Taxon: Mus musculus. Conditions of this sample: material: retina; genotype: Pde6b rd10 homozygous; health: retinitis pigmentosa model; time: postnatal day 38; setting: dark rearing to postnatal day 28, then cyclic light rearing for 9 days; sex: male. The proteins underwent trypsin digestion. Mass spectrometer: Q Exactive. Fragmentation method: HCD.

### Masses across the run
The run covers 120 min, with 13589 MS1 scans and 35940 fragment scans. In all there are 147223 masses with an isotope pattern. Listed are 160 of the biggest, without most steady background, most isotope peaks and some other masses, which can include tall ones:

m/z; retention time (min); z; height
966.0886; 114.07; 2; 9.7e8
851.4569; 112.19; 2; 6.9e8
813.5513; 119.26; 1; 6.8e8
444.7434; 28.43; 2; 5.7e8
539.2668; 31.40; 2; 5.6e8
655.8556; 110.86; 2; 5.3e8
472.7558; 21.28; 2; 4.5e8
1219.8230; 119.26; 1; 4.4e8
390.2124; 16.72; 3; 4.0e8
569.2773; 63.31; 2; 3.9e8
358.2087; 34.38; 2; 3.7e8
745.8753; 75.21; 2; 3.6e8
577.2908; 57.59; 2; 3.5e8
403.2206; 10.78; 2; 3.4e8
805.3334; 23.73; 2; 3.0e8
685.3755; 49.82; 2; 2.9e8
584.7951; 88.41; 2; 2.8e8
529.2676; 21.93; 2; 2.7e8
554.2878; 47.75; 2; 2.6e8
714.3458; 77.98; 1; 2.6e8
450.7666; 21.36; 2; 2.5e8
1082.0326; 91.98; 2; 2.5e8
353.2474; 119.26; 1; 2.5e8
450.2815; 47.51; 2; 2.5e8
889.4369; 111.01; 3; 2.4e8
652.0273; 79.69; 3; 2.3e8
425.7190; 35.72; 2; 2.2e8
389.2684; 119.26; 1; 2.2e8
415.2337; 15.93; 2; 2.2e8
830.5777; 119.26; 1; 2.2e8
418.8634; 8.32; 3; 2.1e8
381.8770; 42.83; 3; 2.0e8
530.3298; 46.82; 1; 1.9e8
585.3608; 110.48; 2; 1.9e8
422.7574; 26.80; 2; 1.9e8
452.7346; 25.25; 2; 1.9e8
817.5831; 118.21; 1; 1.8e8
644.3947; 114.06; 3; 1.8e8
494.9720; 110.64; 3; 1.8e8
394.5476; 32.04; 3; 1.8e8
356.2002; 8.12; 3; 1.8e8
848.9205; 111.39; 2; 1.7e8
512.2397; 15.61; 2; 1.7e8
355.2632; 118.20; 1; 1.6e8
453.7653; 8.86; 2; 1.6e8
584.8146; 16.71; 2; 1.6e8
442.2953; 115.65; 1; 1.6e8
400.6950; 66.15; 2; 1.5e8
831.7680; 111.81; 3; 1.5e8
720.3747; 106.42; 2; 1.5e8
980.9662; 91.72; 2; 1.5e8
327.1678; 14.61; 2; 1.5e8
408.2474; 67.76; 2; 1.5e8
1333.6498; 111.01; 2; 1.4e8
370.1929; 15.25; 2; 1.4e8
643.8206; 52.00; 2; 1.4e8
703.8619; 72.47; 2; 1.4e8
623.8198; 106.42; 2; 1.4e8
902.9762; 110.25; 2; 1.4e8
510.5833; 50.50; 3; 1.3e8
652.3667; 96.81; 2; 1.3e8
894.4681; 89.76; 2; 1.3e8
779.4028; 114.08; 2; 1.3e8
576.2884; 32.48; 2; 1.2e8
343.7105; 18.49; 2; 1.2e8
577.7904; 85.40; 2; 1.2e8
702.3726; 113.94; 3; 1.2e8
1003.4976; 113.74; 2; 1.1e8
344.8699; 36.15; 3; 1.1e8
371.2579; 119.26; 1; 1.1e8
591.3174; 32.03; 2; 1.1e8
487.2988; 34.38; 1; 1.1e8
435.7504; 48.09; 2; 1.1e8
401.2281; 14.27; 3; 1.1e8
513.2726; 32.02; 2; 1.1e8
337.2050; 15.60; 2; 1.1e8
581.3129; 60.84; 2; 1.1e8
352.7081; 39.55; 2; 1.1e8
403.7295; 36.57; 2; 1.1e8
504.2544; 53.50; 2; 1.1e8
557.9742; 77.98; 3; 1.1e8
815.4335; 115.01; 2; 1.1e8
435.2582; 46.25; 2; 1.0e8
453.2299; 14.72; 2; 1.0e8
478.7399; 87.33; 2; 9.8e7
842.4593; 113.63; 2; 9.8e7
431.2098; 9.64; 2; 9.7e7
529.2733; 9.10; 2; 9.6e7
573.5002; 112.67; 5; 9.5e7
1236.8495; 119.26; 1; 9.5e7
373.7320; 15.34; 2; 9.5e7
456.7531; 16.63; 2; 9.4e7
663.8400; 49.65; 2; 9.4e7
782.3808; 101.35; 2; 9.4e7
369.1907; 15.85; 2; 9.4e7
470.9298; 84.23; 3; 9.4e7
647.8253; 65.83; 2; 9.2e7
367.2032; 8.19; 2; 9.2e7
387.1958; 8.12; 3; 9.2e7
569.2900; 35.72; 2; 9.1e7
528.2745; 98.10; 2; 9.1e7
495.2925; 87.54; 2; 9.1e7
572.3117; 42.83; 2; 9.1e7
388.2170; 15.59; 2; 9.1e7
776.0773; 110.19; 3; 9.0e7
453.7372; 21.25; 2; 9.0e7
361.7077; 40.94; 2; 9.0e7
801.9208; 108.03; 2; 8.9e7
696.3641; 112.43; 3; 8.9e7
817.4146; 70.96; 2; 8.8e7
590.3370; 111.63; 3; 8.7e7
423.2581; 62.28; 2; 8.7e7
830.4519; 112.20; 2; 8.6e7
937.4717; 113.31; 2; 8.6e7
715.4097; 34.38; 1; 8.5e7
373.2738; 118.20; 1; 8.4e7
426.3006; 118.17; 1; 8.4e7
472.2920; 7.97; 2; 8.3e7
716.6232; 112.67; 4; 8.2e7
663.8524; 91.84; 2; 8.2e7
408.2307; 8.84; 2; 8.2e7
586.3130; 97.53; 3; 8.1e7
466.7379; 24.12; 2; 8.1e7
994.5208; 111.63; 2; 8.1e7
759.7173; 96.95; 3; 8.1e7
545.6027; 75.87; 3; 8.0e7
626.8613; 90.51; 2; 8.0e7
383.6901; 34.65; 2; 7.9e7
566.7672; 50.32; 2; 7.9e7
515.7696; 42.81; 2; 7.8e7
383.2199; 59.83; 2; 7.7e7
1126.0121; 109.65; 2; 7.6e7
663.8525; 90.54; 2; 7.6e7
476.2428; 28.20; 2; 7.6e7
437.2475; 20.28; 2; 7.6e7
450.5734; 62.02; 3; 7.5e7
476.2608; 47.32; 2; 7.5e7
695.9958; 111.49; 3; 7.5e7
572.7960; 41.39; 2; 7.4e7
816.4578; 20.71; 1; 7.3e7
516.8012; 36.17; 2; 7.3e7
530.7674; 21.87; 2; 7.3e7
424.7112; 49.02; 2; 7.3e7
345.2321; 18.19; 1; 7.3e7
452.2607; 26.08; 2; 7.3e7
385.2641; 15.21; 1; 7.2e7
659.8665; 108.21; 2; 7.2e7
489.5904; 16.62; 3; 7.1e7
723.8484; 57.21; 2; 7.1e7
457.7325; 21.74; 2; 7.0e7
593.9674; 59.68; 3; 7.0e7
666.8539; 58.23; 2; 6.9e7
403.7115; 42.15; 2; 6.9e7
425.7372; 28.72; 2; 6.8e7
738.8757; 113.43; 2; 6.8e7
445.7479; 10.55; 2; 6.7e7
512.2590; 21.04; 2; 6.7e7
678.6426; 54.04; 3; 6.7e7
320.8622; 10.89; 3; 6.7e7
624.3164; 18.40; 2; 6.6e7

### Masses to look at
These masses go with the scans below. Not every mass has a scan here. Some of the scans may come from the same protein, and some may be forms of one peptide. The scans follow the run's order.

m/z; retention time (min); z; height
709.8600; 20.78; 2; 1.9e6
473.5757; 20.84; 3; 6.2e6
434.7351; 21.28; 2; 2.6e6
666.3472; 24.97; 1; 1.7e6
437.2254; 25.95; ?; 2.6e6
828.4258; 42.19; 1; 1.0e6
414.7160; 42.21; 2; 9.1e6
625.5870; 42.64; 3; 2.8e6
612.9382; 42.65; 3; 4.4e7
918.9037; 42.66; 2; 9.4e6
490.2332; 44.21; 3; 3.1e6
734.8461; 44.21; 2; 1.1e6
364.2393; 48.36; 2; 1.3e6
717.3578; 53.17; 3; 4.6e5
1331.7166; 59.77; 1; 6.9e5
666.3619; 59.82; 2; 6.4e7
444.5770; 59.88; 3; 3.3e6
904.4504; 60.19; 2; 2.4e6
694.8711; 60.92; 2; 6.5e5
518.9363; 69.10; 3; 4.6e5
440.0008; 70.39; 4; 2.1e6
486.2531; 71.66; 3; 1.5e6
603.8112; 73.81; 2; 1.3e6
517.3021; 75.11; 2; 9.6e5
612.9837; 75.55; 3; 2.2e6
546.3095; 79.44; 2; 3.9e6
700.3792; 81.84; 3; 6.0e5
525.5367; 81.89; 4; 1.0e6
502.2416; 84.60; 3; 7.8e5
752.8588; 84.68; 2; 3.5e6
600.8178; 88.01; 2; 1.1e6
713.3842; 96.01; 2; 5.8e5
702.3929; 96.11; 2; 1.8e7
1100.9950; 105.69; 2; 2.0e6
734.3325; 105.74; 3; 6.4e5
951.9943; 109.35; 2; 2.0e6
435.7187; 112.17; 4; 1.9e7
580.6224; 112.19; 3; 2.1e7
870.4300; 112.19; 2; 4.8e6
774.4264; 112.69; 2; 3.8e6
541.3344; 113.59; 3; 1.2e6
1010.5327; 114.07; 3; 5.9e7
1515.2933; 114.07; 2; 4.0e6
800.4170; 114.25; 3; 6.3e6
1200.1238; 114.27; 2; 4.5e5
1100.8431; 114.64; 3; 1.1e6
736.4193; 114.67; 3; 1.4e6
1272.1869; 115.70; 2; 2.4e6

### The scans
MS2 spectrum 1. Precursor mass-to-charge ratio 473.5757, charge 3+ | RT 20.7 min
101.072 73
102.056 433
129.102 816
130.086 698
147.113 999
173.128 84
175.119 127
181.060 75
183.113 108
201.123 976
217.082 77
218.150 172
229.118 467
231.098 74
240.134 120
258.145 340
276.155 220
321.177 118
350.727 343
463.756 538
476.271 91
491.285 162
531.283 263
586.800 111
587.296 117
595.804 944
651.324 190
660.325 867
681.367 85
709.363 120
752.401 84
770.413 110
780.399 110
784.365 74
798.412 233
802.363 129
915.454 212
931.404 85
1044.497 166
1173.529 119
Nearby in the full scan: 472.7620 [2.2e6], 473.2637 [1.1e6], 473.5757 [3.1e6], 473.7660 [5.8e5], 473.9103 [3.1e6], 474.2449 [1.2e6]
ID: VEEAQRTESIEK
Estimated probability: 99%
Ions assigned: 147.11: y1 | 276.16: y2 | 476.27: y4 | 531.28: y9^2+ | 595.80: y10^2+ | 660.33: y11^2+ | 229.12: b2 | 129.10: y1-H2O | 130.09: y1-NH3 | 258.15: y2-H2O | 586.80: y10-H2O^2+ | 651.32: y11-H2O^2+ | 201.12: a2 | 217.08: int(ES) | 231.10: int(TE) | 101.07: immonium Q | 102.06: immonium E

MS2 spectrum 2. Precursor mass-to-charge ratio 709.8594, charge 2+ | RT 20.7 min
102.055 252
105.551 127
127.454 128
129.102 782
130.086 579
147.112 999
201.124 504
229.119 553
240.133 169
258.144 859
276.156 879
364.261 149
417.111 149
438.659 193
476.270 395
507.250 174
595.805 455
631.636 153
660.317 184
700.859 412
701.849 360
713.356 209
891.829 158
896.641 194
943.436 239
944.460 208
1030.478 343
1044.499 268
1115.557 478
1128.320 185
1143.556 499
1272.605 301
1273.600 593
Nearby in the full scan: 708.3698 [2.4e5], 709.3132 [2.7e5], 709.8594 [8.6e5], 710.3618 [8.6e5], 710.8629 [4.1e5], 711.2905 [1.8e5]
The same neutral mass as scan 1, at another charge and at about the same time. Shared peaks include that scan's b2, y1, y2, y4, y10^2+ and y11^2+.
ID: VEEAQRTESIEK
Estimated probability: 98%
Ions assigned: 147.11: y1 | 276.16: y2 | 476.27: y4 | 595.81: y10^2+ | 660.32: y11^2+ | 229.12: b2 | 713.36: b6 | 943.44: b8 | 1030.48: b9 | 1143.56: b10 | 1272.61: b11 | 129.10: y1-H2O | 130.09: y1-NH3 | 258.14: y2-H2O | 201.12: a2 | 700.86: precursor-H2O^2+ | 102.06: immonium E

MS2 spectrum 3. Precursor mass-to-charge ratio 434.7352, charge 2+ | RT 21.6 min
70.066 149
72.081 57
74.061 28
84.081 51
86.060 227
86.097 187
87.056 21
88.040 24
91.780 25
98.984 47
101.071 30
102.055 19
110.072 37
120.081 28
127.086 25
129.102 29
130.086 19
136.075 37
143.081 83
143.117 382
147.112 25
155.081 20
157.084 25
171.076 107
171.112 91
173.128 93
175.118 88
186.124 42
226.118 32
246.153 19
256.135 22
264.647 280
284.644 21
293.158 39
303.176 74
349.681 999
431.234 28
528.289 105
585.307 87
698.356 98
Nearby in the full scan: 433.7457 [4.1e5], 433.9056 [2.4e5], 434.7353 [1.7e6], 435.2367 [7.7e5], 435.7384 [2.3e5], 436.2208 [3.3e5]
ID: GLP[Oxidation]GPQGAR
Estimated probability: 90%
Ions assigned: 175.12: y1 | 246.15: y2 | 303.18: y3 | 431.23: y4 | 528.29: y5 | 264.65: y5^2+ | 585.31: y6 | 293.16: y6^2+ | 698.36: y7 | 349.68: y7^2+ | 171.11: b2 | 256.14: y5-NH3^2+ | 284.64: y6-NH3^2+ | 143.12: a2 | 127.09: int(GP-CO) | 143.08: int(P[Oxidation]G-CO) | 155.08: int(GP) | 171.08: int(P[Oxidation]G) | 226.12: int(PQ) | 70.07: immonium P | 86.10: immonium L/I | 101.07: immonium Q

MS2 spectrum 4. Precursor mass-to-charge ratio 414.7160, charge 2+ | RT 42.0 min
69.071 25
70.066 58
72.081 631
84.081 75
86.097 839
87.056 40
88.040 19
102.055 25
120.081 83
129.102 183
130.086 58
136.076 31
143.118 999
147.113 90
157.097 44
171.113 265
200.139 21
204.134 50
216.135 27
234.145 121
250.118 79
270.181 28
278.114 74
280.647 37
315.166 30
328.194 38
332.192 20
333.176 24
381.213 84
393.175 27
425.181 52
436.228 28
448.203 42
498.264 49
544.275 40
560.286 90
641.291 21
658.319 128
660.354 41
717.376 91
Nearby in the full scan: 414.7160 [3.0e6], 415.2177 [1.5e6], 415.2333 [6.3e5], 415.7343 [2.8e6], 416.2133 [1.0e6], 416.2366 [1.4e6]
ID: AVNYFSK
Estimated probability: 99%
Ions assigned: 147.11: y1 | 234.15: y2 | 381.21: y3 | 544.28: y4 | 658.32: y5 | 171.11: b2 | 129.10: y1-H2O | 130.09: y1-NH3 | 216.14: y2-H2O | 641.29: y5-NH3 | 143.12: a2 | 250.12: int(NY-CO) | 278.11: int(NY) | 425.18: int(NYF) | 72.08: immonium V | 84.08: immonium K-NH3 | 87.06: immonium N | 120.08: immonium F | 136.08: immonium Y

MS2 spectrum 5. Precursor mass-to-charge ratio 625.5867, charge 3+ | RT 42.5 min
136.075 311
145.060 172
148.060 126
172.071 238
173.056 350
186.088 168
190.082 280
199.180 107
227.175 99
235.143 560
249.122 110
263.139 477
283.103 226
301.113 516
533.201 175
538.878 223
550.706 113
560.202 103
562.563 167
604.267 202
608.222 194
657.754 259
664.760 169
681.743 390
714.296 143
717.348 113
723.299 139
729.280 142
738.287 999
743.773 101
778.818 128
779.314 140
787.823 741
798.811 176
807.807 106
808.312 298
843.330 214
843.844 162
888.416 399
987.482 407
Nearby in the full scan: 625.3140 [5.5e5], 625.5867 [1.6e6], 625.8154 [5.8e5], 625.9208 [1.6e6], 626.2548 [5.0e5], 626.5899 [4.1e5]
ID: DGQVINETSQHHDDLE plus a calcium ion in place of two protons (+37.947 Da), site not determined
Estimated probability: 40%
Next best: another sequence or form (60%)
Ions assigned: 148.06: y1 | 560.20: y9^2+ | 681.74: y11^2+ | 738.29: y12^2+ | 787.82: y13^2+ | 173.06: b2 | 301.11: b3 | 807.81: b14^2+ | 729.28: y12-H2O^2+ | 778.82: y13-H2O^2+ | 779.31: y13-NH3^2+ | 843.33: y14-NH3^2+ | 283.10: b3-H2O | 145.06: a2 | 186.09: int(GQ)

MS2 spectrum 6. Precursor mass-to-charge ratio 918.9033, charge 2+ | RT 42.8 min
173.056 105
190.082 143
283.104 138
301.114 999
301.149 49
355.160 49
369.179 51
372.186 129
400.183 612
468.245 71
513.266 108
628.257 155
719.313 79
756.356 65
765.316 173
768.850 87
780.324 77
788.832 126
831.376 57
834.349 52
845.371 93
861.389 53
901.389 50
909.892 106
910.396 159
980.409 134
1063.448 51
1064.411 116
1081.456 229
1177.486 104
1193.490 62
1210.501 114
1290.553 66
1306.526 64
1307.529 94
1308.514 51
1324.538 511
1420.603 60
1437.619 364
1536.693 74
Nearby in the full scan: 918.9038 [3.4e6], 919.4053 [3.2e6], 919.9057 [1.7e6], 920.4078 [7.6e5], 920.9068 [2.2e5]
ID: DGQVINETSQHHDDLE
Estimated probability: 99%
Ions assigned: 628.26: y5 | 765.32: y6 | 980.41: y8 | 1081.46: y9 | 1210.50: y10 | 1324.54: y11 | 1437.62: y12 | 719.31: y12^2+ | 1536.69: y13 | 768.85: y13^2+ | 861.39: y15^2+ | 173.06: b2 | 301.11: b3 | 400.18: b4 | 513.27: b5 | 756.36: b7 | 788.83: b14^2+ | 845.37: b15^2+ | 1063.45: y9-H2O | 1306.53: y11-H2O | 1420.60: y12-NH3 | 283.10: b3-H2O | 780.32: b14-NH3^2+ | 372.19: a4 | 909.89: precursor-H2O^2+ | 910.40: precursor-NH3^2+ | 1307.53: y11-H2O isotope

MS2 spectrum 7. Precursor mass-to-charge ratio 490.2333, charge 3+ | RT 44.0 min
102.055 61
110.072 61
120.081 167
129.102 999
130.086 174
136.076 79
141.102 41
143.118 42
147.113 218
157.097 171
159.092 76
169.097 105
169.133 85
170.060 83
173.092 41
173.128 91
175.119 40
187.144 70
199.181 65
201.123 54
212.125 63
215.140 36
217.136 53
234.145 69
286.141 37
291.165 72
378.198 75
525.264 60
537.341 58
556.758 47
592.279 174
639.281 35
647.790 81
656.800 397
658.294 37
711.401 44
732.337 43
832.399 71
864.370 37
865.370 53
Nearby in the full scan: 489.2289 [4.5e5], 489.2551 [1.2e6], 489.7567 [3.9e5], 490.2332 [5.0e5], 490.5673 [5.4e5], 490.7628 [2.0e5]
ID: GVEAARDNMFSGSK
Estimated probability: 99%
Ions assigned: 147.11: y1 | 234.15: y2 | 291.17: y3 | 378.20: y4 | 525.26: y5 | 556.76: y10^2+ | 592.28: y11^2+ | 656.80: y12^2+ | 157.10: b2 | 286.14: b3 | 130.09: y1-NH3 | 639.28: y6-NH3 | 647.79: y12-H2O^2+ | 129.10: a2 | 102.06: immonium E | 120.08: immonium F

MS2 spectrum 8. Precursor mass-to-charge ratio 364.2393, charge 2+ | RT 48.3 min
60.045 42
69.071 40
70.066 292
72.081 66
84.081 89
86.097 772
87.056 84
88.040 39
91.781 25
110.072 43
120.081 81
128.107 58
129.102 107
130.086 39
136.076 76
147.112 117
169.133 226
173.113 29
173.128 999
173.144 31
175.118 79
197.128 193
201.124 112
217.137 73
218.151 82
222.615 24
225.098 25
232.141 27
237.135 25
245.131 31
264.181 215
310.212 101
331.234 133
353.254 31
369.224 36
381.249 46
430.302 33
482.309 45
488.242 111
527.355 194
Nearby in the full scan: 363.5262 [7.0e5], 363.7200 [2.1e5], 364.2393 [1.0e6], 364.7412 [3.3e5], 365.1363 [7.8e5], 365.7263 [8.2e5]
ID: SIPVLAK
Estimated probability: 98%
Ions assigned: 147.11: y1 | 218.15: y2 | 331.23: y3 | 430.30: y4 | 527.36: y5 | 264.18: y5^2+ | 201.12: b2 | 129.10: y1-H2O | 130.09: y1-NH3 | 60.05: a1 | 173.13: a2 | 169.13: int(PV-CO) | 197.13: int(PV) | 310.21: int(IPV) | 381.25: int(PVLA) | 70.07: immonium P | 72.08: immonium V | 84.08: immonium K-NH3 | 86.10: immonium L/I

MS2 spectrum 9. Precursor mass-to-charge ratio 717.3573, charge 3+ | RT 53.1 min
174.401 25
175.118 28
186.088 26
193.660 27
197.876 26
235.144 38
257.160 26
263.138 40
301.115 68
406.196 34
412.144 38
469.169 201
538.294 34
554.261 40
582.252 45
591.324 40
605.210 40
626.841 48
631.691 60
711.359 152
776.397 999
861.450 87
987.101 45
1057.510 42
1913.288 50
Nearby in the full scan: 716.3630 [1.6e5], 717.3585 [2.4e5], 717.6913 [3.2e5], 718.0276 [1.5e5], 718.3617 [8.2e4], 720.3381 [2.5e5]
ID: QGDQGIP[Oxidation]GEAGAP[Oxidation]GLVGPRGER
Estimated probability: 35%
Next best: another sequence or form (65%)
Ions assigned: 175.12: y1 | 591.32: y12^2+ | 626.84: y13^2+ | 776.40: y16^2+ | 861.45: y18^2+ | 186.09: b2 | 301.12: b3 | 412.14: b4-NH3 | 469.17: b5-NH3 | 582.25: b6-NH3 | 711.36: precursor-H2O^3+

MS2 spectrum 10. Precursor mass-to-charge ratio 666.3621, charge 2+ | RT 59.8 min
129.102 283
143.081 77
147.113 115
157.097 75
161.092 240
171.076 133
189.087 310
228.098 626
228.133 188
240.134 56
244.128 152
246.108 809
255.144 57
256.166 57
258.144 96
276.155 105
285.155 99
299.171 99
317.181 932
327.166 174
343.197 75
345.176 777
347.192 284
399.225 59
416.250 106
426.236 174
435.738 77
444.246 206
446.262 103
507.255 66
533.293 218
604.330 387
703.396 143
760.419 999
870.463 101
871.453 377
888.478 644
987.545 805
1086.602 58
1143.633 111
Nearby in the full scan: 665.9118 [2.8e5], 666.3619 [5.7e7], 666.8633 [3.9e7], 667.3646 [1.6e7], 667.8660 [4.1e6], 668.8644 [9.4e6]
ID: TSGVVQGVASVAEK
Estimated probability: 99%
Ions assigned: 147.11: y1 | 276.16: y2 | 347.19: y3 | 446.26: y4 | 533.29: y5 | 604.33: y6 | 703.40: y7 | 760.42: y8 | 888.48: y9 | 987.55: y10 | 1143.63: y12 | 189.09: b2 | 246.11: b3 | 345.18: b4 | 444.25: b5 | 129.10: y1-H2O | 258.14: y2-H2O | 343.20: y7-H2O^2+ | 870.46: y9-H2O | 871.45: y9-NH3 | 435.74: y9-H2O^2+ | 171.08: b2-H2O | 228.10: b3-H2O | 327.17: b4-H2O | 426.24: b5-H2O | 161.09: a2 | 317.18: a4 | 416.25: a5 | 157.10: int(GV) | 228.13: int(VQ) | 244.13: int(SGV) | 256.17: int(GVV) | 285.16: int(VQG)

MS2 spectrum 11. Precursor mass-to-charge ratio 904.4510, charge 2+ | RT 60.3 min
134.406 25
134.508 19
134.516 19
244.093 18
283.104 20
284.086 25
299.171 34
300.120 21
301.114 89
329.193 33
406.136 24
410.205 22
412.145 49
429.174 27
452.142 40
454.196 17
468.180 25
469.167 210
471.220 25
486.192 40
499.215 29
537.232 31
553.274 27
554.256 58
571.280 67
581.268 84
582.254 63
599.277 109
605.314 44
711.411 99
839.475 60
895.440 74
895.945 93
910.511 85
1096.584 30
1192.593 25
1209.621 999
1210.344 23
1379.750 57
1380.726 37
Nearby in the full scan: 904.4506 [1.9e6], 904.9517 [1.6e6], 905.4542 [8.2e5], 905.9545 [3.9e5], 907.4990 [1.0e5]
ID: QGDQGIP[Oxidation]GEAGAP[Oxidation]GLVGPR
Estimated probability: 75%
Next best: another sequence or form (25%)
Ions assigned: 329.19: y3 | 711.41: y7 | 839.48: y9 | 910.51: y10 | 1096.58: y12 | 1209.62: y13 | 605.31: y13^2+ | 301.11: b3 | 429.17: b4 | 486.19: b5 | 599.28: b6 | 1192.59: y13-NH3 | 283.10: b3-H2O | 284.09: b3-NH3 | 412.15: b4-NH3 | 468.18: b5-H2O | 469.17: b5-NH3 | 581.27: b6-H2O | 582.25: b6-NH3 | 571.28: a6 | 895.44: precursor-H2O^2+ | 895.95: precursor-NH3^2+ | 244.09: int(DQ) | 299.17: int(QGI) | 300.12: int(P[Oxidation]GE) | 499.22: int(P[Oxidation]GEAGA)

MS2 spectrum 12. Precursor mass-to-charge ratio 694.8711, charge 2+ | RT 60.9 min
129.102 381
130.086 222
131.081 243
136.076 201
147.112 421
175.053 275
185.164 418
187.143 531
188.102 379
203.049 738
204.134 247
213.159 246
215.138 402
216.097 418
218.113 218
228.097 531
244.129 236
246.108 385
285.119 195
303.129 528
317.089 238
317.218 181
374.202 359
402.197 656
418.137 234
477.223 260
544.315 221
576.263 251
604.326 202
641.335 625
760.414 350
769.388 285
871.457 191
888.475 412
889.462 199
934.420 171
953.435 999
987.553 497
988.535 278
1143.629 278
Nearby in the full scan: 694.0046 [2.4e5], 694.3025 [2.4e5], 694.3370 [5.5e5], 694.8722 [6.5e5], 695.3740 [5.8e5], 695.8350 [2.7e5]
Relative to scan 10, the neutral mass is about 57.02 Da heavier. Shared peaks include that scan's y1, y6, y8, y9 and y12. Moved by the same mass: that scan's b2 to 246.11, b3 to 303.13, b4 to 402.20.
ID: [Carbamidomethyl]-TSGVVQGVASVAEK
Estimated probability: 70%
Next best: another sequence or form (30%)
Ions assigned: 147.11: y1 | 604.33: y6 | 760.41: y8 | 888.48: y9 | 1143.63: y12 | 246.11: b2 | 303.13: b3 | 402.20: b4 | 129.10: y1-H2O | 130.09: y1-NH3 | 228.10: b2-H2O | 285.12: b3-H2O | 131.08: a1 | 218.11: a2 | 374.20: a4 | 244.13: int(SGV)

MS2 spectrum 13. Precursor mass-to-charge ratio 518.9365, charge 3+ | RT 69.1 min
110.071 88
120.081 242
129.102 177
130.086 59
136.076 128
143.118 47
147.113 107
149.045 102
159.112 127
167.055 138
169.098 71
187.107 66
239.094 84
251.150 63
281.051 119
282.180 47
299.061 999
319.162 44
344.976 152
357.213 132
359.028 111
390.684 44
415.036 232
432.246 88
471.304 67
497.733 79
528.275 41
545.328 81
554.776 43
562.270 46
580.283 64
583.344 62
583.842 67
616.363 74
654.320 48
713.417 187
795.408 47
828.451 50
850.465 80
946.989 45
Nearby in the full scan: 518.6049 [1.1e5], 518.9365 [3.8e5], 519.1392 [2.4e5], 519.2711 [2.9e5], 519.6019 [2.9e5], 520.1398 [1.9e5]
ID: IHNNTFDPALIGDK
Estimated probability: 99%
Ions assigned: 147.11: y1 | 319.16: y3 | 432.25: y4 | 545.33: y5 | 616.36: y6 | 713.42: y7 | 357.21: y7^2+ | 828.45: y8 | 251.15: b2 | 580.28: b5 | 129.10: y1-H2O | 130.09: y1-NH3 | 282.18: int(PAL) | 110.07: immonium H | 120.08: immonium F

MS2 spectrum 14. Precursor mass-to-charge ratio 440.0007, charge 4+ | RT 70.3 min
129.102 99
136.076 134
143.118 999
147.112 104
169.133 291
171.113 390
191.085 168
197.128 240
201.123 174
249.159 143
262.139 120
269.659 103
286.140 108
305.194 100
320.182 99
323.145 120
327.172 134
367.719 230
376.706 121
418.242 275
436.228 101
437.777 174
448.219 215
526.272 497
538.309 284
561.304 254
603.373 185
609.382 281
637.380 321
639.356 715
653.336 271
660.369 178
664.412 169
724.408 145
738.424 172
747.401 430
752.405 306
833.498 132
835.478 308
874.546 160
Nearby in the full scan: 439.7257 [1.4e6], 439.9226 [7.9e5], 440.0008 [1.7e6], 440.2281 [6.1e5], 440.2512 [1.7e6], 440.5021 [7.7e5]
ID: GLDPARVNVPVIGGHAGK
Estimated probability: 90%
Ions assigned: 147.11: y1 | 526.27: y6 | 639.36: y7 | 320.18: y7^2+ | 738.42: y8 | 835.48: y9 | 418.24: y9^2+ | 171.11: b2 | 286.14: b3 | 129.10: y1-H2O | 143.12: a2 | 323.15: int(GGHA) | 538.31: int(PARVN) | 637.38: int(PARVNV)

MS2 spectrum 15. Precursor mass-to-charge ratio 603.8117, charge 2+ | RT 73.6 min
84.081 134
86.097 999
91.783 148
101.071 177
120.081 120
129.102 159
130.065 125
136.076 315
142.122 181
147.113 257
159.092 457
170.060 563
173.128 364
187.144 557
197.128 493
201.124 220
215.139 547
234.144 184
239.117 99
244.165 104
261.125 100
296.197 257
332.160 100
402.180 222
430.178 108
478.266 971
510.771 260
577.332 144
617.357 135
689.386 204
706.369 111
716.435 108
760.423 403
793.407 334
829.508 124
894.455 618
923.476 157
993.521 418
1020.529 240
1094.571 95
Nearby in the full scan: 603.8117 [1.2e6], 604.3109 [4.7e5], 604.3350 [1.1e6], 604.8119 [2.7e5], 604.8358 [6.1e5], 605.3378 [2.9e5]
ID: WPYAGTAEAIK
Estimated probability: 99%
Ions assigned: 147.11: y1 | 689.39: y7 | 760.42: y8 | 923.48: y9 | 1020.53: y10 | 510.77: y10^2+ | 129.10: y1-H2O | 332.16: int(PYA) | 84.08: immonium K-NH3 | 86.10: immonium L/I | 136.08: immonium Y | 159.09: immonium W
Likely co-fragmented peptide: ITVTSEVPFSK [z=2] - 215.14: b2 | 234.14: y2 | 478.27: y4 | 577.33: y5 | 793.41: y7 | 894.46: y8 | 993.52: y9 | 1094.57: y10

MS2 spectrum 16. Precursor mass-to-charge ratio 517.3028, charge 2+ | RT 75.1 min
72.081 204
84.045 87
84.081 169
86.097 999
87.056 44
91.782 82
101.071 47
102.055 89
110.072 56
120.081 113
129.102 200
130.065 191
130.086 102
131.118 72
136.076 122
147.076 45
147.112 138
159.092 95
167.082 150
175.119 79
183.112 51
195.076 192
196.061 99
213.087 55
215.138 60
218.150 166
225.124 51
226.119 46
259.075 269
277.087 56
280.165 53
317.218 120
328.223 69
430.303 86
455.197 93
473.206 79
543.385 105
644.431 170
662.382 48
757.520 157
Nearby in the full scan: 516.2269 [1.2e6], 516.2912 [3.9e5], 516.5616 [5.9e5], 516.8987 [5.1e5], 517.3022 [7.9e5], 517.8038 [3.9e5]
ID: EM[Oxidation]ITLLVAK
Estimated probability: 99%
Ions assigned: 147.11: y1 | 218.15: y2 | 317.22: y3 | 430.30: y4 | 543.39: y5 | 644.43: y6 | 757.52: y7 | 277.09: b2 | 129.10: y1-H2O | 130.09: y1-NH3 | 213.09: b2-CH4SO | 259.08: b2-H2O | 473.21: b4-H2O | 102.06: a1 | 215.14: int(IT) | 328.22: int(ITL) | 72.08: immonium V | 84.05: immonium E-H2O | 84.08: immonium K-NH3 | 86.10: immonium L/I

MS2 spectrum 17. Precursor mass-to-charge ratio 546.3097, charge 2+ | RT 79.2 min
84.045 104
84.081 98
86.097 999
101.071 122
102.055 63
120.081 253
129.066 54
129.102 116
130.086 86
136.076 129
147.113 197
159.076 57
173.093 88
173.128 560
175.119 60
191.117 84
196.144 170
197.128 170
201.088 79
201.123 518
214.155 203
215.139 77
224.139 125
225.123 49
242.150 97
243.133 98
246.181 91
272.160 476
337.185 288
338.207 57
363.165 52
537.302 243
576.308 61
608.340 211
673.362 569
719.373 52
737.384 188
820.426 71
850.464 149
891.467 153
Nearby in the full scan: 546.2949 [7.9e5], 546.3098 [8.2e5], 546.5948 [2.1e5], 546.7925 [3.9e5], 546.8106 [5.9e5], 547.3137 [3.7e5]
ID: QLLESFQVK
Estimated probability: 99%
Ions assigned: 147.11: y1 | 246.18: y2 | 608.34: y5 | 737.38: y6 | 850.46: y7 | 242.15: b2 | 129.10: y1-H2O | 130.09: y1-NH3 | 719.37: y6-H2O | 224.14: b2-H2O | 225.12: b2-NH3 | 338.21: b3-NH3 | 101.07: a1 | 214.16: a2 | 537.30: precursor-H2O^2+ | 215.14: int(LE-CO) | 243.13: int(LE) | 363.17: int(SFQ) | 84.05: immonium E-H2O | 84.08: immonium K-NH3 | 86.10: immonium L/I | 102.06: immonium E | 120.08: immonium F

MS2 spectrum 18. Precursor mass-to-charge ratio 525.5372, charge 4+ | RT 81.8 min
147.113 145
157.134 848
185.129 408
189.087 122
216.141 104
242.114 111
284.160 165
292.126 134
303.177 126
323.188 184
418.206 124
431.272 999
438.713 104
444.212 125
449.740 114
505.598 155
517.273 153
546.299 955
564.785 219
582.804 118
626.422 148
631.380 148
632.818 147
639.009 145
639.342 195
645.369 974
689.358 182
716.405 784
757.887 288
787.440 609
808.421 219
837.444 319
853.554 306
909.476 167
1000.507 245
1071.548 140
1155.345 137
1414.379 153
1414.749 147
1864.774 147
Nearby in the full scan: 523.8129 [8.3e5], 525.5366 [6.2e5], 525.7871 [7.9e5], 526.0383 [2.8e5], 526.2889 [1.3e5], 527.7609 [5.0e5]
ID: LASTLVHLGEYQAAVDGARK
Estimated probability: 99%
Ions assigned: 147.11: y1 | 431.27: y4 | 216.14: y4^2+ | 546.30: y5 | 645.37: y6 | 323.19: y6^2+ | 716.41: y7 | 787.44: y8 | 632.82: y12^2+ | 689.36: y13^2+ | 757.89: y14^2+ | 505.60: y14^3+ | 639.01: y18^3+ | 185.13: b2 | 449.74: y9-NH3^2+ | 157.13: a2 | 189.09: int(ST) | 639.34: y18^3+ isotope

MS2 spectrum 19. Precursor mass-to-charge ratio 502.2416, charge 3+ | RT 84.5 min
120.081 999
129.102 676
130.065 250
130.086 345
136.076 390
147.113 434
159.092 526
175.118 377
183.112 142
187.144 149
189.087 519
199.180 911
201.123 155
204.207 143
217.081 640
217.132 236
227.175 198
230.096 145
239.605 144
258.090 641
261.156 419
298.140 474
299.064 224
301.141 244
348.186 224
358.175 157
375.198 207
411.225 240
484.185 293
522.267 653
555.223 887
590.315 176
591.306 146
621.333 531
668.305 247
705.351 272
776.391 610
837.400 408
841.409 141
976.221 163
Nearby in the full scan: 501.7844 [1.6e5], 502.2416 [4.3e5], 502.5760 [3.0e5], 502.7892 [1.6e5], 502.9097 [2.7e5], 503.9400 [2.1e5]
ID: PC[Carbamidomethyl]PEAISEVFNNK
Estimated probability: 99%
Ions assigned: 147.11: y1 | 261.16: y2 | 375.20: y3 | 522.27: y4 | 621.33: y5 | 837.40: y7 | 258.09: b2 | 484.19: b4 | 555.22: b5 | 668.31: b6 | 129.10: y1-H2O | 130.09: y1-NH3 | 358.18: y3-NH3 | 230.10: a2 | 183.11: int(IS-H2O) | 189.09: int(SE-CO) | 201.12: int(IS) | 217.08: int(SE) | 298.14: int(PEA) | 411.23: int(PEAI) | 120.08: immonium F

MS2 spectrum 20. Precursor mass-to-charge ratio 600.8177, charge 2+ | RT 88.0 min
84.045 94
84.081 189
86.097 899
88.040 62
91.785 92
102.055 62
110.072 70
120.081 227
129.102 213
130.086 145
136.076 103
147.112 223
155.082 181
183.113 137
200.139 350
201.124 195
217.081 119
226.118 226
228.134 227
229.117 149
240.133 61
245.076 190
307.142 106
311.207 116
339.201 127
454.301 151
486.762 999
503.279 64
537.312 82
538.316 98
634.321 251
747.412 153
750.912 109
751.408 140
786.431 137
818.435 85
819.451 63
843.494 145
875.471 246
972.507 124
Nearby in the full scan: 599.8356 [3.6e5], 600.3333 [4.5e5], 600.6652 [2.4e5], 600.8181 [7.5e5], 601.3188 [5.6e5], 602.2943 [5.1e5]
ID: LDPGAIMEQVK
Estimated probability: 99%
Ions assigned: 147.11: y1 | 503.28: y4 | 634.32: y5 | 747.41: y6 | 818.44: y7 | 875.47: y8 | 972.51: y9 | 486.76: y9^2+ | 229.12: b2 | 129.10: y1-H2O | 130.09: y1-NH3 | 201.12: a2 | 155.08: int(PG) | 200.14: int(QV-CO) | 226.12: int(PGA) | 228.13: int(QV) | 339.20: int(PGAI) | 84.05: immonium E-H2O | 84.08: immonium K-NH3 | 86.10: immonium L/I | 88.04: immonium D | 102.06: immonium E

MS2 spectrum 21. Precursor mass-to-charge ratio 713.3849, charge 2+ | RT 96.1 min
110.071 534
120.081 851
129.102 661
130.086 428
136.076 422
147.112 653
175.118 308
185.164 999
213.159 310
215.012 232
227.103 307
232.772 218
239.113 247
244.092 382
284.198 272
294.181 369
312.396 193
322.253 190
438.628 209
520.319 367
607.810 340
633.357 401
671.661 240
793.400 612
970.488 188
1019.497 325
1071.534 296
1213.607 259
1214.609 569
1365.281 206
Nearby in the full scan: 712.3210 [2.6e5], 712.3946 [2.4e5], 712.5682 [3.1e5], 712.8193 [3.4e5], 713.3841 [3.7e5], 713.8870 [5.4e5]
ID: IVAATLSDPELFK and a sodium ion in place of a proton (+21.982 Da), position not fixed by the fragments
Estimated probability: 90%
Ions assigned: 147.11: y1 | 294.18: y2 | 633.36: y5 | 970.49: y8 | 1071.53: y9 | 1213.61: y11 | 213.16: b2 | 284.20: b3 | 793.40: b8 | 1019.50: b10 | 129.10: y1-H2O | 130.09: y1-NH3 | 185.16: a2 | 227.10: int(PE) | 120.08: immonium F

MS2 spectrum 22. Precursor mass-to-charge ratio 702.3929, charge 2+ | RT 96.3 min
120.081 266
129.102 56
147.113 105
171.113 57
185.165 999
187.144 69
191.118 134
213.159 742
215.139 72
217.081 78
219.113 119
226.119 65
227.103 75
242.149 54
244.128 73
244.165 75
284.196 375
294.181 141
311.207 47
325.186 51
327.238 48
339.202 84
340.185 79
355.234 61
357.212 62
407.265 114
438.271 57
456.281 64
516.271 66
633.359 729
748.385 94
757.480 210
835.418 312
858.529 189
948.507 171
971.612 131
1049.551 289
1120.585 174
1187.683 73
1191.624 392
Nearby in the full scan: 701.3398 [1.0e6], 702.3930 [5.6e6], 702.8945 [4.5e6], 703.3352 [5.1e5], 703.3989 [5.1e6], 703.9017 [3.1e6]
Against scan 21, this peptide measures about 21.98 Da lighter. The peaks in common include that scan's b2, b3, y1, y2 and y5. Shifted by that mass: scan 21's y8 to 948.51, y9 to 1049.55, y11 to 1191.62.
ID: IVAATLSDPELFK
Estimated probability: 99%
Ions assigned: 147.11: y1 | 294.18: y2 | 407.27: y3 | 633.36: y5 | 748.39: y6 | 835.42: y7 | 948.51: y8 | 1049.55: y9 | 1120.59: y10 | 1191.62: y11 | 213.16: b2 | 284.20: b3 | 355.23: b4 | 456.28: b5 | 129.10: y1-H2O | 516.27: y9-H2O^2+ | 438.27: b5-H2O | 185.17: a2 | 327.24: a4 | 171.11: int(VA) | 187.14: int(TL-CO) | 215.14: int(TL) | 226.12: int(AAT-H2O) | 227.10: int(PE) | 242.15: int(VAA) | 244.13: int(AAT) | 340.19: int(PEL) | 357.21: int(AATL) | 120.08: immonium F

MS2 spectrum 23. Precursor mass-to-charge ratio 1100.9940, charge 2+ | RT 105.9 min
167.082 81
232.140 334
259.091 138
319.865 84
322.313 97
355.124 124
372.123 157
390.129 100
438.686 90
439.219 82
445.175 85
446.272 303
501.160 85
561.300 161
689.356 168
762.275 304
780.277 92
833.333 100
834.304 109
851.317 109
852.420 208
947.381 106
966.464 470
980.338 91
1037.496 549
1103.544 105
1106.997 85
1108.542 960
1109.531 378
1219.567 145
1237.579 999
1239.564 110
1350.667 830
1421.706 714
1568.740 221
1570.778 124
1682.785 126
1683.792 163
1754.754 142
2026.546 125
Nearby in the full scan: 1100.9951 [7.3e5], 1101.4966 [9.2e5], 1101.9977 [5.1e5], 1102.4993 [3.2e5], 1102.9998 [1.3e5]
ID: EMEENFALEAANYQDTIGR
Estimated probability: 99%
Ions assigned: 232.14: y2 | 446.27: y4 | 561.30: y5 | 689.36: y6 | 852.42: y7 | 966.46: y8 | 1037.50: y9 | 1108.54: y10 | 1237.58: y11 | 1350.67: y12 | 1421.71: y13 | 1568.74: y14 | 1682.79: y15 | 390.13: b3 | 780.28: b6 | 851.32: b7 | 1219.57: y11-H2O | 372.12: b3-H2O | 501.16: b4-H2O | 762.28: b6-H2O | 834.30: b7-NH3 | 947.38: b8-NH3 | 259.09: int(EE) | 1683.79: y15 isotope

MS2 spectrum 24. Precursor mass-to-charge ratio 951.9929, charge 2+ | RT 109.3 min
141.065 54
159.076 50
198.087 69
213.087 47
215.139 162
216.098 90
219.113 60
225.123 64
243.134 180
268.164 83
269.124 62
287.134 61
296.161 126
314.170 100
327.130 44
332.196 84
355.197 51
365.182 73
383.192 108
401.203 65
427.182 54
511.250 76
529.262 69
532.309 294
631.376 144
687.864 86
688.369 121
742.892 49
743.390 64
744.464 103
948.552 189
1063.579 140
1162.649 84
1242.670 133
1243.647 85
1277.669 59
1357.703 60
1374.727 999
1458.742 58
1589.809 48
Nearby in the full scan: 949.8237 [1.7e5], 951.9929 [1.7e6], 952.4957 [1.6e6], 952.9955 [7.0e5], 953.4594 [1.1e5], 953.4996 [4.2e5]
ID: ELASQPDVDGFLVGGASLK
Estimated probability: 99%
Ions assigned: 532.31: y6 | 631.38: y7 | 744.46: y8 | 948.55: y10 | 1063.58: y11 | 1162.65: y12 | 1277.67: y13 | 1374.73: y14 | 687.86: y14^2+ | 1589.81: y16 | 243.13: b2 | 314.17: b3 | 401.20: b4 | 529.26: b5 | 1357.70: y14-NH3 | 742.89: y15-H2O^2+ | 743.39: y15-NH3^2+ | 225.12: b2-H2O | 296.16: b3-H2O | 383.19: b4-H2O | 511.25: b5-H2O | 215.14: a2 | 141.07: int(AS-H2O) | 159.08: int(AS) | 198.09: int(SQ-H2O) | 213.09: int(PD) | 216.10: int(SQ) | 269.12: int(ASQ-H2O) | 287.13: int(ASQ) | 427.18: int(PDVD) | 688.37: y14^2+ isotope

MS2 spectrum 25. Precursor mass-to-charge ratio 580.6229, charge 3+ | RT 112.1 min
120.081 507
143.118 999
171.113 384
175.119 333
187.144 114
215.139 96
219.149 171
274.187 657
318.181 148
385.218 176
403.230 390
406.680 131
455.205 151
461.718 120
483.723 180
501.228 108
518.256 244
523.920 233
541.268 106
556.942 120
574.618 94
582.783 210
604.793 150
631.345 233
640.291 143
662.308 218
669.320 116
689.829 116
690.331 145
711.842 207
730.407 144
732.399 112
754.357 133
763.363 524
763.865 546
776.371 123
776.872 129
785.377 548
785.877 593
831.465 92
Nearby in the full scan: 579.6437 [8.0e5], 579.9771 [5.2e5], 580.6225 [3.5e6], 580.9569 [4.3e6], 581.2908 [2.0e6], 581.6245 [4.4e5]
ID: VPERWPC[Carbamidomethyl]SPEVEVR
Estimated probability: 90%
Ions assigned: 175.12: y1 | 274.19: y2 | 403.23: y3 | 631.35: y5 | 669.32: b11^2+ | 385.22: y3-H2O | 763.36: y12-H2O^2+ | 574.62: precursor-H2O^3+ | 763.87: y12-H2O^2+ isotope

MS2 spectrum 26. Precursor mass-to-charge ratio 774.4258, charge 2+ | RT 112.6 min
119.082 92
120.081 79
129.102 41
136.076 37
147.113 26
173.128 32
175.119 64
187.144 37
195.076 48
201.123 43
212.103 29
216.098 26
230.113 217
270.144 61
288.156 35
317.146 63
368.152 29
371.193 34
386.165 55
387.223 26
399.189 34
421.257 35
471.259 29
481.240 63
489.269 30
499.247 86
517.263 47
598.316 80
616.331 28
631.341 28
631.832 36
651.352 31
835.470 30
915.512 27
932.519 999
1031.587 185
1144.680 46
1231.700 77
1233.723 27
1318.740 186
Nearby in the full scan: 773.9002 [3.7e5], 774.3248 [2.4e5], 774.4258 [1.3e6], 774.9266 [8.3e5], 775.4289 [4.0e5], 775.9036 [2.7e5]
ID: TQSSLVPALTEFVR
Estimated probability: 99%
Ions assigned: 175.12: y1 | 421.26: y3 | 651.35: y5 | 835.47: y7 | 932.52: y8 | 1031.59: y9 | 1144.68: y10 | 1231.70: y11 | 1318.74: y12 | 230.11: b2 | 317.15: b3 | 517.26: b5 | 616.33: b6 | 212.10: b2-H2O | 386.17: b4-H2O | 499.25: b5-H2O | 598.32: b6-H2O | 489.27: a5 | 173.13: int(SL-CO) | 201.12: int(SL) | 216.10: int(QS) | 270.14: int(SSL-H2O) | 288.16: int(SSL) | 387.22: int(SSLV) | 120.08: immonium F

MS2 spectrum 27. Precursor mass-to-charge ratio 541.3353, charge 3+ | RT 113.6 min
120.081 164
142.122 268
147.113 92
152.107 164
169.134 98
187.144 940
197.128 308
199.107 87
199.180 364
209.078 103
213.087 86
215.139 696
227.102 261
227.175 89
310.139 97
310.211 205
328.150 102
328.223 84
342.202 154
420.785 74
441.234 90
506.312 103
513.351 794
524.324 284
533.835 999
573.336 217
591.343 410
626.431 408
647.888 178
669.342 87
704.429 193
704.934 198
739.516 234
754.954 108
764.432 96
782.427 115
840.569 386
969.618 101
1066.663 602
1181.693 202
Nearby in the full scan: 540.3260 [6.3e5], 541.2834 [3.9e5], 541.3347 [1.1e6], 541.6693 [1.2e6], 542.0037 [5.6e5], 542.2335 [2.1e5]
ID: LTLIDPETLLPRLK
Estimated probability: 99%
Ions assigned: 147.11: y1 | 513.35: y4 | 626.43: y5 | 739.52: y6 | 840.57: y7 | 420.79: y7^2+ | 969.62: y8 | 1066.66: y9 | 533.84: y9^2+ | 1181.69: y10 | 591.34: y10^2+ | 647.89: y11^2+ | 704.43: y12^2+ | 754.95: y13^2+ | 215.14: b2 | 328.22: b3 | 782.43: b7 | 197.13: b2-H2O | 310.21: b3-H2O | 187.14: a2 | 199.11: int(PE-CO) | 199.18: int(LI-CO) | 213.09: int(DP) | 227.10: int(PE) | 227.18: int(LI) | 310.14: int(PET-H2O) | 328.15: int(PET) | 342.20: int(LID) | 441.23: int(PETL) | 704.93: y12^2+ isotope

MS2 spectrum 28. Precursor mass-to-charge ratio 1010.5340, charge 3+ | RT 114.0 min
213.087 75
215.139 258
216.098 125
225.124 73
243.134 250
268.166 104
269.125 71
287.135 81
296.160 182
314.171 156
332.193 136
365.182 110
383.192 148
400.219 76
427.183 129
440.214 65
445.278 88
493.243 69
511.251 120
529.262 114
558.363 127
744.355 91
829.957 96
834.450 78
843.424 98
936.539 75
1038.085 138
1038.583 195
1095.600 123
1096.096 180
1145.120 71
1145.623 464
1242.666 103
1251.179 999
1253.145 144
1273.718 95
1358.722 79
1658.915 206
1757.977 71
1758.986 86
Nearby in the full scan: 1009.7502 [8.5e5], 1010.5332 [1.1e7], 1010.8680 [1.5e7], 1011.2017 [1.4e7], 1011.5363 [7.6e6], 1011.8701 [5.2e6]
Compared with scan 24, the neutral mass is about 1126.61 Da heavier. The peaks in common include scan 24's b2, b3 and b5. Shifted by that mass, divided by the ion's charge: scan 24's y6 to 1658.92 (y16 here), y7 to 1757.98 (y17 here), y14^2+ to 1251.18 (y24^2+ here).
ID: ELASQPDVDGFLVGGASLKPEFVDIINAK
Estimated probability: 90%
Ions assigned: 332.19: y3 | 445.28: y4 | 558.36: y5 | 1145.62: y10 | 1273.72: y11 | 1658.92: y16 | 829.96: y16^2+ | 1757.98: y17 | 1038.09: y20^2+ | 1095.60: y21^2+ | 1145.12: y22^2+ | 1251.18: y24^2+ | 1358.72: y26^2+ | 243.13: b2 | 314.17: b3 | 529.26: b5 | 1242.67: y24-NH3^2+ | 225.12: b2-H2O | 296.16: b3-H2O | 383.19: b4-H2O | 511.25: b5-H2O | 215.14: a2 | 213.09: int(PD) | 216.10: int(SQ) | 269.13: int(ASQ-H2O) | 287.14: int(ASQ) | 400.22: int(LASQ) | 427.18: int(PDVD) | 440.21: int(QPDV) | 1038.58: y20^2+ isotope | 1096.10: y21^2+ isotope | 1758.99: y17 isotope

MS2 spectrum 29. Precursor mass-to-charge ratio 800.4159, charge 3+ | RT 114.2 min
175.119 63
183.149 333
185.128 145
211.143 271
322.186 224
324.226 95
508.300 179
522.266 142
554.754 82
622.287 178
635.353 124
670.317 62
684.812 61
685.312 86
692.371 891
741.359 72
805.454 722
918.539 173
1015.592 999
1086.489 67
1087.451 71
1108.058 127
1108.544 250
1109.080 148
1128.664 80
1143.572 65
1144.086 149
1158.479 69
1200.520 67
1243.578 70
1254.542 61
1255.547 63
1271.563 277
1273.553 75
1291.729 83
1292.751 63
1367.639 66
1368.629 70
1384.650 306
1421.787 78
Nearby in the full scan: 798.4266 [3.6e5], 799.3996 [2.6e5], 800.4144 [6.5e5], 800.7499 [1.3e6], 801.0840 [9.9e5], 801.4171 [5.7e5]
ID: IANDNSLNHEYLPILGLAEFR
Estimated probability: 99%
Ions assigned: 175.12: y1 | 322.19: y2 | 522.27: y4 | 635.35: y5 | 692.37: y6 | 805.45: y7 | 918.54: y8 | 1015.59: y9 | 508.30: y9^2+ | 1291.73: y11 | 1108.06: y19^2+ | 1143.57: y20^2+ | 185.13: b2 | 554.75: b10^2+ | 1271.56: b11 | 1384.65: b12 | 741.36: b13^2+ | 1254.54: b11-NH3 | 183.15: int(LP-CO) | 211.14: int(LP) | 324.23: int(LPI) | 1255.55: b11-NH3 isotope

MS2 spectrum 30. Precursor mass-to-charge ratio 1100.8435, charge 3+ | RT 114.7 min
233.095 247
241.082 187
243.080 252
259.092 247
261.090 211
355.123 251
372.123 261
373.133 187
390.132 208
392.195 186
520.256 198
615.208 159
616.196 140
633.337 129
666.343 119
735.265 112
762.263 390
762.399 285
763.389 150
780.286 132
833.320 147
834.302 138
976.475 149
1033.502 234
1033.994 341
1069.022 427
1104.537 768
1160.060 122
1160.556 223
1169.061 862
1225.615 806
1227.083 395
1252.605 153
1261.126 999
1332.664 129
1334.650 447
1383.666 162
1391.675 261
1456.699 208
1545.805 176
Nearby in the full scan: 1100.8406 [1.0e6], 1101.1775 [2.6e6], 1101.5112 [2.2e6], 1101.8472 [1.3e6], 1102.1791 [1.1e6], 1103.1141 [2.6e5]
Compared with scan 23, this peptide measures about 1099.54 Da heavier. Recurring here: scan 23's b3 and b6. Shifted by that mass: that scan's y4 to 1545.81 (y13 here).
ID: EMEENFALEAANYQDTIGRLQDEIQNMK
Estimated probability: 99%
Ions assigned: 392.20: y3 | 520.26: y4 | 633.34: y5 | 666.34: y11^2+ | 1545.81: y13 | 976.48: y16^2+ | 1033.50: y17^2+ | 1069.02: y18^2+ | 1104.54: y19^2+ | 1169.06: y20^2+ | 1225.62: y21^2+ | 1261.13: y22^2+ | 1334.65: y23^2+ | 1391.68: y24^2+ | 261.09: b2 | 390.13: b3 | 780.29: b6 | 1160.06: y20-H2O^2+ | 1160.56: y20-NH3^2+ | 1252.61: y22-NH3^2+ | 243.08: b2-H2O | 372.12: b3-H2O | 615.21: b5-H2O | 616.20: b5-NH3 | 833.32: b7-H2O | 834.30: b7-NH3 | 233.10: a2 | 241.08: int(EE-H2O) | 259.09: int(EE) | 355.12: int(EEN-H2O) | 373.13: int(EEN)

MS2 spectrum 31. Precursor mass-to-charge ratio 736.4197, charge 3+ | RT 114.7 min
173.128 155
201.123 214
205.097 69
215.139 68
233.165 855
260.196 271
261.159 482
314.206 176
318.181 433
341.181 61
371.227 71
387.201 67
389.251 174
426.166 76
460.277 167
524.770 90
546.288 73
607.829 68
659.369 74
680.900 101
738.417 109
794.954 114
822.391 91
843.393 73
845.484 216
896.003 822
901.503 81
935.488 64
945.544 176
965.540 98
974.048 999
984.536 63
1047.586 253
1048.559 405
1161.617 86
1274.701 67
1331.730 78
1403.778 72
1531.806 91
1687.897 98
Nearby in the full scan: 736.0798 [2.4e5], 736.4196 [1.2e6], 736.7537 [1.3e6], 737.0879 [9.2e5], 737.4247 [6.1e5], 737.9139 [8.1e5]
ID: IFGVTTLDIVRANTFVAELK
Estimated probability: 99%
Ions assigned: 260.20: y2 | 460.28: y4 | 680.90: y12^2+ | 738.42: y13^2+ | 794.95: y14^2+ | 845.48: y15^2+ | 896.00: y16^2+ | 945.54: y17^2+ | 974.05: y18^2+ | 1047.59: y19^2+ | 261.16: b2 | 318.18: b3 | 371.23: y3-H2O | 901.50: b17-NH3^2+ | 233.17: a2 | 173.13: int(VT-CO) | 201.12: int(VT) | 205.10: int(FG) | 215.14: int(TL)

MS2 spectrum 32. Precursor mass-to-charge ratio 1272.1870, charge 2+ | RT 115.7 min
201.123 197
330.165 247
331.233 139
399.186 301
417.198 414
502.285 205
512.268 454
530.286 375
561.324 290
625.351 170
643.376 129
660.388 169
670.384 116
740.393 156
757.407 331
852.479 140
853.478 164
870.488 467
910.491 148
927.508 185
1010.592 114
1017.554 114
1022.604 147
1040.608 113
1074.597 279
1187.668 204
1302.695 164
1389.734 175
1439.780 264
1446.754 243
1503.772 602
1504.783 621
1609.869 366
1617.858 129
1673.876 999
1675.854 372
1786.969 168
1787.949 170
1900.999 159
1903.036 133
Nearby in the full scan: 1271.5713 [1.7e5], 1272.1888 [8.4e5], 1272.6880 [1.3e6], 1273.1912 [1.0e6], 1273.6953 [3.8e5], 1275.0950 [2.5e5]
ID: SITDIINIGIGGSDLGPLM[Oxidation]VTEALK
Estimated probability: 80%
Next best: SITDIINIGIGGSDLGP[Oxidation]LMVTEALK (20%)
Positional isomers that this scan does not fully resolve.
Ions assigned under the best match: 331.23: y3 | 561.32: y5 | 660.39: y6 | 1017.55: y9 | 1074.60: y10 | 1187.67: y11 | 1302.70: y12 | 1389.73: y13 | 1446.75: y14 | 1503.77: y15 | 1673.88: y17 | 1786.97: y18 | 1901.00: y19 | 201.12: b2 | 417.20: b4 | 530.29: b5 | 643.38: b6 | 757.41: b7 | 870.49: b8 | 927.51: b9 | 1040.61: b10 | 1010.59: y10-CH4SO | 1439.78: y15-CH4SO | 1609.87: y17-CH4SO | 399.19: b4-H2O | 512.27: b5-H2O | 625.35: b6-H2O | 740.39: b7-NH3 | 852.48: b8-H2O | 853.48: b8-NH3 | 910.49: b9-NH3 | 1022.60: b10-H2O | 502.29: a5 | 330.17: int(ITD) | 1504.78: y15 isotope

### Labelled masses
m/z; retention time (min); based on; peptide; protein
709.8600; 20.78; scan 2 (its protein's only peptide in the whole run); VEEAQRTESIEK; Hmgn3 (rests on one peptide)
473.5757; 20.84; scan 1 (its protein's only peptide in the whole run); VEEAQRTESIEK; Hmgn3 (rests on one peptide)
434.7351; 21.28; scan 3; GLP[Oxidation]GPQGAR; Col2a1
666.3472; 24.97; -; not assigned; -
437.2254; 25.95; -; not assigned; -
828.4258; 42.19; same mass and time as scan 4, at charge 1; AVNYFSK; Cltc
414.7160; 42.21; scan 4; AVNYFSK; Cltc
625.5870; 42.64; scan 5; DGQVINETSQHHDDLE plus a calcium ion in place of two protons (+37.947 Da), site not determined (only a guess); Vim, if the peptide is right
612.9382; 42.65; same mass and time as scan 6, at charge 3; DGQVINETSQHHDDLE; Vim
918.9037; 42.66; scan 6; DGQVINETSQHHDDLE; Vim
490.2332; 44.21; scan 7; GVEAARDNMFSGSK; Gpi
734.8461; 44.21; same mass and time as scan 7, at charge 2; GVEAARDNMFSGSK; Gpi
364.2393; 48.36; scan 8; SIPVLAK; Ube2v2
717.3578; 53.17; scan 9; QGDQGIP[Oxidation]GEAGAP[Oxidation]GLVGPRGER (only a guess); Col2a1, if the peptide is right
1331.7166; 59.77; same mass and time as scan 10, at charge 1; TSGVVQGVASVAEK; Sncb
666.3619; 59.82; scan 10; TSGVVQGVASVAEK; Sncb
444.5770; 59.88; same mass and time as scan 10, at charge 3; TSGVVQGVASVAEK; Sncb
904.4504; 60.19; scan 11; QGDQGIP[Oxidation]GEAGAP[Oxidation]GLVGPR (uncertain); Col2a1, if the peptide is right
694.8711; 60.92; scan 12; [Carbamidomethyl]-TSGVVQGVASVAEK (uncertain); Sncb, if the peptide is right
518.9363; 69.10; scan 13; IHNNTFDPALIGDK; Madd
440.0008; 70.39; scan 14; GLDPARVNVPVIGGHAGK; Mdh2
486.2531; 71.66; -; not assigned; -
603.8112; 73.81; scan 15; WPYAGTAEAIK; Gatd3
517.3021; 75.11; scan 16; EM[Oxidation]ITLLVAK; Cadps
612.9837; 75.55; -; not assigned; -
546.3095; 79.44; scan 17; QLLESFQVK; Cd9
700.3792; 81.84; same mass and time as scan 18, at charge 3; LASTLVHLGEYQAAVDGARK; Cltc
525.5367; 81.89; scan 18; LASTLVHLGEYQAAVDGARK; Cltc
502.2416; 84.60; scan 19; PC[Carbamidomethyl]PEAISEVFNNK; Cd9
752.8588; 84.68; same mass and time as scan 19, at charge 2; PC[Carbamidomethyl]PEAISEVFNNK; Cd9
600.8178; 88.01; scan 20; LDPGAIMEQVK; Timm13
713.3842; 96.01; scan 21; IVAATLSDPELFK with a sodium ion in place of a proton (+21.982 Da) (unlocalised); Got1
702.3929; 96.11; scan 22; IVAATLSDPELFK; Got1
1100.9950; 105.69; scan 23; EMEENFALEAANYQDTIGR; Vim
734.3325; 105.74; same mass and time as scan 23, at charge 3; EMEENFALEAANYQDTIGR; Vim
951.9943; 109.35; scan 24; ELASQPDVDGFLVGGASLK; Tpi1
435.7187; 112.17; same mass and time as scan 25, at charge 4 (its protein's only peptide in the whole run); VPERWPC[Carbamidomethyl]SPEVEVR; Uncharacterized protein (Q3UUH9) (rests on one peptide)
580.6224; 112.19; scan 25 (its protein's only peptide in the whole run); VPERWPC[Carbamidomethyl]SPEVEVR; Uncharacterized protein (Q3UUH9) (rests on one peptide)
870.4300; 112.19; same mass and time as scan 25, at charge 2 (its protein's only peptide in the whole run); VPERWPC[Carbamidomethyl]SPEVEVR; Uncharacterized protein (Q3UUH9) (rests on one peptide)
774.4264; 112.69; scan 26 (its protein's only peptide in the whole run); TQSSLVPALTEFVR; Cuta (rests on one peptide)
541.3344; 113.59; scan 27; LTLIDPETLLPRLK; Cand1
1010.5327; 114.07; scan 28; ELASQPDVDGFLVGGASLKPEFVDIINAK; Tpi1
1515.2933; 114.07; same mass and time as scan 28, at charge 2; ELASQPDVDGFLVGGASLKPEFVDIINAK; Tpi1
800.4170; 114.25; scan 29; IANDNSLNHEYLPILGLAEFR; Got1
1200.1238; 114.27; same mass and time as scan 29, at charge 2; IANDNSLNHEYLPILGLAEFR; Got1
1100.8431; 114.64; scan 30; EMEENFALEAANYQDTIGRLQDEIQNMK; Vim
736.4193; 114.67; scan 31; IFGVTTLDIVRANTFVAELK; Mdh2
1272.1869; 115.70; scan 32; SITDIINIGIGGSDLGPLM[Oxidation]VTEALK (site uncertain); Gpi

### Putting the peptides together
- Scans 4 and 18: 2 peptides of Clathrin heavy chain 1 (Cltc, Q68FD5). These scans cover residues 1227-1246 and 1435-1441 of its 1675 residues.
- Scans 6, 23 and 30: 3 peptides of Vimentin (Vim, P20152). These scans cover residues 346-373 and 451-466 of its 466 residues. Scan 5 may belong here too.
- Scans 7 and 32: 2 peptides of Glucose-6-phosphate isomerase (Gpi, P06745). These scans cover residues 76-89 and 148-172 of its 558 residues.
- Scans 14 and 31: 2 peptides of Malate dehydrogenase, mitochondrial (Mdh2, P08249). These scans cover residues 166-203 of its 338 residues.
- Scans 17 and 19: 2 peptides of CD9 antigen (Cd9, P40240). These scans cover residues 169-190 of its 226 residues.
- Scans 21, 22 and 29: 2 peptides of Aspartate aminotransferase, cytoplasmic (Got1, P05201). These scans cover residues 61-81 and 306-318 of its 413 residues.
- Scans 24 and 28: 2 peptides of Triosephosphate isomerase (Tpi1, P17751). These scans cover residues 220-248 of its 249 residues.